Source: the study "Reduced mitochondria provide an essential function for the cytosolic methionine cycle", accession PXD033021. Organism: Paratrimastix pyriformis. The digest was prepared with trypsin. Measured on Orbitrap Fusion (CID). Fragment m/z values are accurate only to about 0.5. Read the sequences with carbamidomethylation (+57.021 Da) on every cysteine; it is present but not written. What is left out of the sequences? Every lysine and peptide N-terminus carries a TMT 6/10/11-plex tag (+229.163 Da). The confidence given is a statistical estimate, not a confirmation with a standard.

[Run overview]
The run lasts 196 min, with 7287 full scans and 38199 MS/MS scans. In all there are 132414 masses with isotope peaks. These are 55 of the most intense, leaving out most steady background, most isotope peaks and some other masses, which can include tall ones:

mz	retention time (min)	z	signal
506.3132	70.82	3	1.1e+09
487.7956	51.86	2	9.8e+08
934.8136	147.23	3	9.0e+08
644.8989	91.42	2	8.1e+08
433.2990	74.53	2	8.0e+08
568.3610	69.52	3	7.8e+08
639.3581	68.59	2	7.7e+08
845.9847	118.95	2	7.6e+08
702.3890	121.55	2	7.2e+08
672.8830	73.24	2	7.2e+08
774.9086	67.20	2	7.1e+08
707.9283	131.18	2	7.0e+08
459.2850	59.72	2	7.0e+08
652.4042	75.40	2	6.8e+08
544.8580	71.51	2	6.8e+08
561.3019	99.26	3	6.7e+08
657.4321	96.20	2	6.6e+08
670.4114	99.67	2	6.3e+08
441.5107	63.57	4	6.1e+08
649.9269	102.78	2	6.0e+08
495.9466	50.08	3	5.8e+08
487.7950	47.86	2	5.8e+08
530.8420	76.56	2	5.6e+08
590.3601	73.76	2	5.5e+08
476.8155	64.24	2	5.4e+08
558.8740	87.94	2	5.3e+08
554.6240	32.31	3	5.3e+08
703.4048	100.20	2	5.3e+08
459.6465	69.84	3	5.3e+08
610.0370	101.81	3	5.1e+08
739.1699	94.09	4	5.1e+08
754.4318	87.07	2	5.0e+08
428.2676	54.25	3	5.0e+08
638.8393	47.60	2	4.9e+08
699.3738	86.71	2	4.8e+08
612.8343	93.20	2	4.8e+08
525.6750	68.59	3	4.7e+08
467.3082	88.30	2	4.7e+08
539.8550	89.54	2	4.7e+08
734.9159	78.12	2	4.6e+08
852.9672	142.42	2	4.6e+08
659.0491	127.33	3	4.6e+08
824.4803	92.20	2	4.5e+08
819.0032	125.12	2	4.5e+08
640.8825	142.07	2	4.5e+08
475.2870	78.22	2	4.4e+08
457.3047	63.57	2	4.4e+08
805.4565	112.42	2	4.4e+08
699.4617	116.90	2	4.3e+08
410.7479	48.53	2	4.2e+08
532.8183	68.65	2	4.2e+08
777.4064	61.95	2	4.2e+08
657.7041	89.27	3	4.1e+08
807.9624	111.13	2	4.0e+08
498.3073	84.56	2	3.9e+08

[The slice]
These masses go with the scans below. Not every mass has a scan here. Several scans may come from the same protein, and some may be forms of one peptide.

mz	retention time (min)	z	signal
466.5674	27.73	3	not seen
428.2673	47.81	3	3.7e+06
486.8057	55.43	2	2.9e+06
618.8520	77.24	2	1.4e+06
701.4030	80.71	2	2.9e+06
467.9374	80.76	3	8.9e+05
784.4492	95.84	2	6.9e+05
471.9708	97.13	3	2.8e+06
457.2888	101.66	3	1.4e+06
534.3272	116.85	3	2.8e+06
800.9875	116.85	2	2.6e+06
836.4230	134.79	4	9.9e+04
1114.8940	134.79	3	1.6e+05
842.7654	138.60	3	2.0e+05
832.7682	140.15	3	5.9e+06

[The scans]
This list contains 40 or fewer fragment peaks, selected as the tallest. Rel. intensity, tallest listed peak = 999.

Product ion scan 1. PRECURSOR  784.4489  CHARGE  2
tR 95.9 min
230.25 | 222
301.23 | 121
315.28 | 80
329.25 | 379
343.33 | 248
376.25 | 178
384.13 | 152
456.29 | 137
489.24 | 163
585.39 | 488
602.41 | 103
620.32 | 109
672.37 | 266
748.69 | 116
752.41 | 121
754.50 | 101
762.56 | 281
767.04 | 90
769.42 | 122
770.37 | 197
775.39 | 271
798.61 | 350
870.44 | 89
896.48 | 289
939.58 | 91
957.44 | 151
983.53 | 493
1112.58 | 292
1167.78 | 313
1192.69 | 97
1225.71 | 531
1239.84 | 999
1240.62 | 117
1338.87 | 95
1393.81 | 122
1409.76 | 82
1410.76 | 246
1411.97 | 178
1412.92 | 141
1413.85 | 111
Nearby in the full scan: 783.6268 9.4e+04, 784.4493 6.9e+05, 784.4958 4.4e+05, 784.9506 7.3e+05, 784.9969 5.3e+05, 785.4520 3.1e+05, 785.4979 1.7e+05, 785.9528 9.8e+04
Top candidate: ILESPTSPLPER [very strong]
From: Brefeldin A-inhibited guanine nucleotide-exchange protein 2 (PAPYR_459, A0ABQ8UZJ6)
Labelled peaks:
- 315.28: a1
- 343.33: b1
- 384.13: y3-NH3
- 456.29: b2
- 585.39: b3
- 672.37: b4
- 769.42: b5
- 775.39: prec-H2O++
- 870.44: b6
- 896.48: y8
- 939.58: b7-H2O
- 957.44: b7
- 983.53: y9
- 1112.58: y10
- 1167.78: b9
- 1225.71: y11
- 1393.81: b11

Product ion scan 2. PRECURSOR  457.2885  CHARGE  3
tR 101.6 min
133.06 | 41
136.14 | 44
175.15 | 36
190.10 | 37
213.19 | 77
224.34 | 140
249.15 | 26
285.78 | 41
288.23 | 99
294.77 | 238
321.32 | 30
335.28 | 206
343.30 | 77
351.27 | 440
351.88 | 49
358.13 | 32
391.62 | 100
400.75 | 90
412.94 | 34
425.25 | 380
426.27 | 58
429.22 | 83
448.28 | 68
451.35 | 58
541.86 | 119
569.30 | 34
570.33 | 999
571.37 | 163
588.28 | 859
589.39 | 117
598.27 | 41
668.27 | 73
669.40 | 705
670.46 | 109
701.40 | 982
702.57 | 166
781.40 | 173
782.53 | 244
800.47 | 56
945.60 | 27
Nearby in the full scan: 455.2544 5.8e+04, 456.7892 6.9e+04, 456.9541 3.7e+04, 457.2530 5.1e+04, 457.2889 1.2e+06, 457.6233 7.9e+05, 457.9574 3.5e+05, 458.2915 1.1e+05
Top candidate: LNLVIYHLR [very strong]
From: Intraflagellar transport protein 56 (PAPYR_3056, A0ABQ8URU3)
Labelled peaks:
- 136.14: imm Y
- 175.15: y1
- 213.19: y3++
- 288.23: y2
- 294.77: y4++
- 335.28: b4++
- 343.30: b1
- 351.27: y5++
- 391.62: b5++
- 400.75: y6++
- 425.25: y3
- 426.27: y3 isotope
- 429.22: a2
- 448.28: y7-H2O++
- 451.35: prec-H2O+++
- 541.86: b7++
- 570.33: b3
- 571.37: b3 isotope
- 588.28: y4
- 589.39: y4 isotope
- 598.27: b8++
- 669.40: b4
- 670.46: b4 isotope
- 701.40: y5
- 702.57: y5 isotope
- 782.53: b5
- 800.47: y6
- 945.60: b6

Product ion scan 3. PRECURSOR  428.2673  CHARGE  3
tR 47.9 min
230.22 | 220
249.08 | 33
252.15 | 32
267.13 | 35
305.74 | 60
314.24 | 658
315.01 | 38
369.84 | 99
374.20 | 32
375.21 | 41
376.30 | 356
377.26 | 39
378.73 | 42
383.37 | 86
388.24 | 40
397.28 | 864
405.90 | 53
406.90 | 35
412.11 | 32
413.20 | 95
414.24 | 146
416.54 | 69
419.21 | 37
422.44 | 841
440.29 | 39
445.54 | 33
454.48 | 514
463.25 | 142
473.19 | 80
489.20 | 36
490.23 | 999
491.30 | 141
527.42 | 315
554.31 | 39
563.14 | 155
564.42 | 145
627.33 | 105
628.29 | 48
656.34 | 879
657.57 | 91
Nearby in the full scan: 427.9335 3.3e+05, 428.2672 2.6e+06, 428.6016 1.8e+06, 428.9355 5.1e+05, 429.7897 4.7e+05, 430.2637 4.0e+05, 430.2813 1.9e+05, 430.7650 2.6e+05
Top candidate: ALIEHNK [very strong]
From: Intraflagellar transport protein 56 (PAPYR_3056, A0ABQ8URU3)
Labelled peaks:
- 314.24: y3++
- 369.84: y4-H2O++
- 376.30: y1
- 377.26: y1 isotope
- 378.73: y4++
- 397.28: b5++
- 414.24: b2
- 422.44: prec-H2O+++
- 454.48: b6++
- 490.23: y2
- 491.30: y2 isotope
- 527.42: b3
- 627.33: y3
- 628.29: y3 isotope
- 656.34: b4

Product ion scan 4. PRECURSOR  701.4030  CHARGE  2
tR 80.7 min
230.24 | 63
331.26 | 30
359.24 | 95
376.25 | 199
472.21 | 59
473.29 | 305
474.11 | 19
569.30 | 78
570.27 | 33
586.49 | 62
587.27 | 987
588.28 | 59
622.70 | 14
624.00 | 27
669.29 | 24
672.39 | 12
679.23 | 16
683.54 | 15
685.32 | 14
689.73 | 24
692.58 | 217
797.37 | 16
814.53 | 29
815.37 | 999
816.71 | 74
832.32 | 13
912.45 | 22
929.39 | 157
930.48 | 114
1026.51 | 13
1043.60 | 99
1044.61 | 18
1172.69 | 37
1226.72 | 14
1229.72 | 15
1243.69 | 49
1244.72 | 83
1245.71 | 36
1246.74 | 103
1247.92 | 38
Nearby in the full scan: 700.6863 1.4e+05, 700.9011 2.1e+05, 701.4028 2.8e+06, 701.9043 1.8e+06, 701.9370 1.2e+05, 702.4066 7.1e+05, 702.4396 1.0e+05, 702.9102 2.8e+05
Top candidate: ELDIDNPK [very strong]
From: Intraflagellar transport protein 56 (PAPYR_3056, A0ABQ8URU3)
Labelled peaks:
- 331.26: a1
- 359.24: b1 or y1-NH3
- 376.25: y1
- 472.21: b2
- 473.29: y2
- 474.11: y2 isotope
- 587.27: b3 or y3
- 685.32: y4-NH3
- 692.58: prec-H2O++
- 815.37: y5 or b5
- 929.39: b6
- 930.48: y6
- 1043.60: y7
- 1044.61: y7 isotope

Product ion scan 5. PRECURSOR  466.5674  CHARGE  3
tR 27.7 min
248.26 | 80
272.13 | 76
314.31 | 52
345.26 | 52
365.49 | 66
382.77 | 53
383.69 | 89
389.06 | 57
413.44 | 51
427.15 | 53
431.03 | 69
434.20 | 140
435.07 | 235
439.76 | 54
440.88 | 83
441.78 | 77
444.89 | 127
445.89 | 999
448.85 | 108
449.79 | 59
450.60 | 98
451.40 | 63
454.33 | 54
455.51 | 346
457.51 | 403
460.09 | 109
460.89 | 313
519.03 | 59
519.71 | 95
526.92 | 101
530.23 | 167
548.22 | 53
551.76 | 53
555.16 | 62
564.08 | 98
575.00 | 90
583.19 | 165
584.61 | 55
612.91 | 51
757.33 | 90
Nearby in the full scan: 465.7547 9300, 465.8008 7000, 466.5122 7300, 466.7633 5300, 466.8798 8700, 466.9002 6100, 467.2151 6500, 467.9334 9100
Top candidate: no confident match

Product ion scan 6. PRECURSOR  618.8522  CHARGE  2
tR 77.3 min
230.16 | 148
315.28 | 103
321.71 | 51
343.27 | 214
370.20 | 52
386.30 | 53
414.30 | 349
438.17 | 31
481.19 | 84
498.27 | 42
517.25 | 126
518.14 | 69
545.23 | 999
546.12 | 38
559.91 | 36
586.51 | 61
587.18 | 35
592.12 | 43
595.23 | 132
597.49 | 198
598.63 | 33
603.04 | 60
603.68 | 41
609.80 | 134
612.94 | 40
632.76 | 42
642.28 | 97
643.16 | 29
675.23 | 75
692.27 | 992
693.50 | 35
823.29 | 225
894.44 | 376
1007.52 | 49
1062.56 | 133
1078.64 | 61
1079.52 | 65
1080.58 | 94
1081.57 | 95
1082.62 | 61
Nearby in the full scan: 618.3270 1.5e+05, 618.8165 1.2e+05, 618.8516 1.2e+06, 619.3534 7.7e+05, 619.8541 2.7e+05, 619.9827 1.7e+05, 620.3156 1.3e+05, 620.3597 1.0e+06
Top candidate: LAMPPPPER [very strong]
From: Brefeldin A-inhibited guanine nucleotide-exchange protein 2 (PAPYR_459, A0ABQ8UZJ6)
Labelled peaks:
- 315.28: a1
- 343.27: b1
- 386.30: a2
- 414.30: b2
- 481.19: y4-NH3
- 498.27: y4
- 517.25: a3
- 545.23: b3
- 546.12: b3 isotope
- 595.23: y5
- 609.80: prec-H2O++
- 642.28: b4
- 643.16: b4 isotope
- 675.23: y6-NH3
- 692.27: y6
- 823.29: y7
- 894.44: y8
- 1062.56: b8

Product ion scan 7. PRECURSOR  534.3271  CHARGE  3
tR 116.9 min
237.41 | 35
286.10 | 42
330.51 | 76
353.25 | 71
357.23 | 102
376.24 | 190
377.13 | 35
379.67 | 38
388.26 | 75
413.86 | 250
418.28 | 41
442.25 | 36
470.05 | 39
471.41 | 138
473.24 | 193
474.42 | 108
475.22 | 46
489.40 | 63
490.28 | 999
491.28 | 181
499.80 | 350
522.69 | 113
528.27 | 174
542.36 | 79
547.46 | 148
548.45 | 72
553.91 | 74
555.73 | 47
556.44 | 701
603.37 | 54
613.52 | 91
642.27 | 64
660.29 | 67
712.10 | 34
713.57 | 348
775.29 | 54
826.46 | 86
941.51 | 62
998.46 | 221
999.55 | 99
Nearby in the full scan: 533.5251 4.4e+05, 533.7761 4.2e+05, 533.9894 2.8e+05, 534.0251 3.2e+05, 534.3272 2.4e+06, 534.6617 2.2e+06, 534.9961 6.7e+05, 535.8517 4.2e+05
Top candidate: LVEAALDGINK [very strong]
From: Brefeldin A-inhibited guanine nucleotide-exchange protein 2 (PAPYR_459, A0ABQ8UZJ6)
Labelled peaks:
- 357.23: b5++
- 376.24: y1
- 377.13: y1 isotope
- 388.26: y5++
- 413.86: b6++
- 442.25: b2
- 471.41: b7++ or y7-H2O++
- 473.24: y2-NH3
- 490.28: y2
- 491.28: y2 isotope
- 499.80: b8++
- 528.27: prec-H2O+++
- 547.46: b9-H2O++
- 556.44: b9++
- 603.37: y3
- 613.52: b10++
- 660.29: y4
- 713.57: b5
- 775.29: y5
- 826.46: b6
- 941.51: b7
- 998.46: b8
- 999.55: b8 isotope

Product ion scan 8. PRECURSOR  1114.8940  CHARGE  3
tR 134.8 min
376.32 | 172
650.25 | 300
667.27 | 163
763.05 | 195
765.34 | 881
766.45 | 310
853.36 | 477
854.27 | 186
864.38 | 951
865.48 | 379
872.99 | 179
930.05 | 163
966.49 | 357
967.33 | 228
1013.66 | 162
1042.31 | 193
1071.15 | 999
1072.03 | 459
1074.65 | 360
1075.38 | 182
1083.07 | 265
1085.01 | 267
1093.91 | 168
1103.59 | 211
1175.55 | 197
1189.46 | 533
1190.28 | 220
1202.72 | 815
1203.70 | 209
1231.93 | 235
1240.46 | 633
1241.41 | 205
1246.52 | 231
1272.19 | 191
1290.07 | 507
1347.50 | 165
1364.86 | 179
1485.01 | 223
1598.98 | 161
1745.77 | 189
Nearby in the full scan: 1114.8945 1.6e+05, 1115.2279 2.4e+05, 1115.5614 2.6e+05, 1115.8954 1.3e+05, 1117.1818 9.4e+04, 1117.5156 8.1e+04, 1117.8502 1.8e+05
Top candidate: QYEDVPIQPWLGYCNFHLGEYQK [very strong]
From: Intraflagellar transport protein 56 (PAPYR_3056, A0ABQ8URU3)
Labelled peaks:
- 376.32: y1
- 650.25: b3
- 667.27: y3
- 763.05: y10++
- 765.34: b4
- 766.45: b4 isotope
- 853.36: y5
- 854.27: y5 isotope
- 864.38: b5
- 865.48: b5 isotope
- 872.99: y12++
- 966.49: y6
- 967.33: y6 isotope
- 1013.66: y14-H2O++
- 1071.15: y15++
- 1074.65: b7
- 1103.59: y7
- 1189.46: b17++
- 1202.72: b8
- 1203.70: b8 isotope
- 1240.46: y18++
- 1290.07: y19++
- 1347.50: y20++
- 1364.86: y9

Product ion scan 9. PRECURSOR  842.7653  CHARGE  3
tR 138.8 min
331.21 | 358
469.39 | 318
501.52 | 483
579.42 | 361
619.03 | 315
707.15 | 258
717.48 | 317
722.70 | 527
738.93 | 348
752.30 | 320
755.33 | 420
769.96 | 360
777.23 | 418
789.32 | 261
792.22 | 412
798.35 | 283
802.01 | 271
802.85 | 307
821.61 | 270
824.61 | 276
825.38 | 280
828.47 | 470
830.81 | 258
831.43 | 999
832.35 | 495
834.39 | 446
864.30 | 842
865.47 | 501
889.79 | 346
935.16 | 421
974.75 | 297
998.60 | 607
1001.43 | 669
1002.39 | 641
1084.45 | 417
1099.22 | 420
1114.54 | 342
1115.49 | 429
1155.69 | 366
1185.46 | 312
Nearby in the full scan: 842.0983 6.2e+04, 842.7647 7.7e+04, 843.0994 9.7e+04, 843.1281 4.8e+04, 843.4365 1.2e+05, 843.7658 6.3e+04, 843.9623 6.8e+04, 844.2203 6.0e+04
Top candidate: TPAQQSLEAWALHDVACIMR [very strong]
From: Brefeldin A-inhibited guanine nucleotide-exchange protein 2 (PAPYR_459, A0ABQ8UZJ6)
Labelled peaks:
- 331.21: b1
- 579.42: y4
- 707.15: b11++
- 755.33: b5
- 824.61: b6-H2O
- 825.38: b6-NH3
- 864.30: y7
- 865.47: y7 isotope
- 889.79: b14++
- 974.75: b16++
- 1001.43: y8
- 1084.45: b8
- 1114.54: y9
- 1155.69: b9
- 1185.46: y10

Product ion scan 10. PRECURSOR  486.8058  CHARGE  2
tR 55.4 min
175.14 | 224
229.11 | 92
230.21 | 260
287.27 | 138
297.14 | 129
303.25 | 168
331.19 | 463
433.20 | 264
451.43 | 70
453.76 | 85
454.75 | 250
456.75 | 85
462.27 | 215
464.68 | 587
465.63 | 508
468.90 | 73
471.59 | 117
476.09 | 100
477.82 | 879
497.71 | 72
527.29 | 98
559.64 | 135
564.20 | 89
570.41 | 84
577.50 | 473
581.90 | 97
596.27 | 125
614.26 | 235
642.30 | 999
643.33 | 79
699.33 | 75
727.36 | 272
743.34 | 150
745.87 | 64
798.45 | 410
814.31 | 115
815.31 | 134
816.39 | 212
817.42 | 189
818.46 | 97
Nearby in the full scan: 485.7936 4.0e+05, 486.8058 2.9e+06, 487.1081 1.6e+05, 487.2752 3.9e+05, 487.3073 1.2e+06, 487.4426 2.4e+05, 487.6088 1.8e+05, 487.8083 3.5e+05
Top candidate: TPVSIAR [moderate]
From: Brefeldin A-inhibited guanine nucleotide-exchange protein 2 (PAPYR_459, A0ABQ8UZJ6), if the peptide is right
Labelled peaks:
- 175.14: y1
- 229.11: y2-NH3
- 303.25: a1
- 331.19: b1
- 477.82: prec-H2O++
- 527.29: b3
- 596.27: b4-H2O
- 614.26: b4
- 642.30: y6
- 643.33: y6 isotope
- 699.33: a5
- 727.36: b5
- 798.45: b6

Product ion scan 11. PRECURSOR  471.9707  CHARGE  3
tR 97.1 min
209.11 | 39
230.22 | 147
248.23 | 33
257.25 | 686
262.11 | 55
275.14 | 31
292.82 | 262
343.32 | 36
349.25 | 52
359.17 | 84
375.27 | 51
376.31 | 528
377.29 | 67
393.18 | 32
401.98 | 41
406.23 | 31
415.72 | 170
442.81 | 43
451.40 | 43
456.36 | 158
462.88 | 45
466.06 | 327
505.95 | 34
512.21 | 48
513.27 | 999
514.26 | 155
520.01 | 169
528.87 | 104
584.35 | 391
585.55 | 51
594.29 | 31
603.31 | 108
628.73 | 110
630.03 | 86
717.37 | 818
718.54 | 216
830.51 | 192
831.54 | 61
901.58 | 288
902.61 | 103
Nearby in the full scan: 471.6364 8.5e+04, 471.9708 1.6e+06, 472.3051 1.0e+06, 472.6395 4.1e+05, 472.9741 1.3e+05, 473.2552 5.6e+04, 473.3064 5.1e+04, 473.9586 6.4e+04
Top candidate: ILFNIAHK [very strong]
From: Intraflagellar transport protein 56 (PAPYR_3056, A0ABQ8URU3)
Labelled peaks:
- 257.25: y2++
- 292.82: y3++
- 343.32: b1
- 349.25: y4++
- 359.17: b4++ or y1-NH3
- 376.31: y1
- 377.29: y1 isotope
- 406.23: y5++
- 415.72: b5++
- 451.40: b6++
- 456.36: b2
- 466.06: prec-H2O+++
- 513.27: y2
- 514.26: y2 isotope
- 520.01: b7++
- 584.35: y3
- 603.31: b3
- 717.37: b4
- 718.54: b4 isotope
- 830.51: b5
- 831.54: b5 isotope
- 901.58: b6
- 902.61: b6 isotope

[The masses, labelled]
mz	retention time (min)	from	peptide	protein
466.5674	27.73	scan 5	not assigned	-
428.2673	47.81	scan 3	ALIEHNK	Intraflagellar transport protein 56 (A0ABQ8URU3)
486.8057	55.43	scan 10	TPVSIAR (uncertain)	Brefeldin A-inhibited guanine nucleotide-exchange protein 2 (A0ABQ8UZJ6), if the peptide is right
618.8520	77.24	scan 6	LAMPPPPER	Brefeldin A-inhibited guanine nucleotide-exchange protein 2 (A0ABQ8UZJ6)
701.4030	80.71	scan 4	ELDIDNPK	Intraflagellar transport protein 56 (A0ABQ8URU3)
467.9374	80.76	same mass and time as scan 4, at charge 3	ELDIDNPK	Intraflagellar transport protein 56 (A0ABQ8URU3)
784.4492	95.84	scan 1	ILESPTSPLPER	Brefeldin A-inhibited guanine nucleotide-exchange protein 2 (A0ABQ8UZJ6)
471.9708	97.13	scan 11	ILFNIAHK	Intraflagellar transport protein 56 (A0ABQ8URU3)
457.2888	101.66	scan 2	LNLVIYHLR	Intraflagellar transport protein 56 (A0ABQ8URU3)
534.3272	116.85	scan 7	LVEAALDGINK	Brefeldin A-inhibited guanine nucleotide-exchange protein 2 (A0ABQ8UZJ6)
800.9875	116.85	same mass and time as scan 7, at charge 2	LVEAALDGINK	Brefeldin A-inhibited guanine nucleotide-exchange protein 2 (A0ABQ8UZJ6)
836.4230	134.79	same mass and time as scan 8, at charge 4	QYEDVPIQPWLGYCNFHLGEYQK	Intraflagellar transport protein 56 (A0ABQ8URU3)
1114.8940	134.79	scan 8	QYEDVPIQPWLGYCNFHLGEYQK	Intraflagellar transport protein 56 (A0ABQ8URU3)
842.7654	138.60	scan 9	TPAQQSLEAWALHDVACIMR	Brefeldin A-inhibited guanine nucleotide-exchange protein 2 (A0ABQ8UZJ6)
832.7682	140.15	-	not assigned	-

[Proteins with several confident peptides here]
- Scans 1, 6, 7 and 9: 4 peptides of Brefeldin A-inhibited guanine nucleotide-exchange protein 2 (PAPYR_459, A0ABQ8UZJ6). These scans cover residues 111-121, 547-558, 612-631 and 1142-1150 of its 3062 residues. Scan 10 may belong here too.
- Scans 2, 3, 4, 8 and 11: 5 peptides of Intraflagellar transport protein 56 (PAPYR_3056, A0ABQ8URU3). These scans cover residues 56-78, 129-136, 149-156, 266-272 and 297-305 of its 581 residues.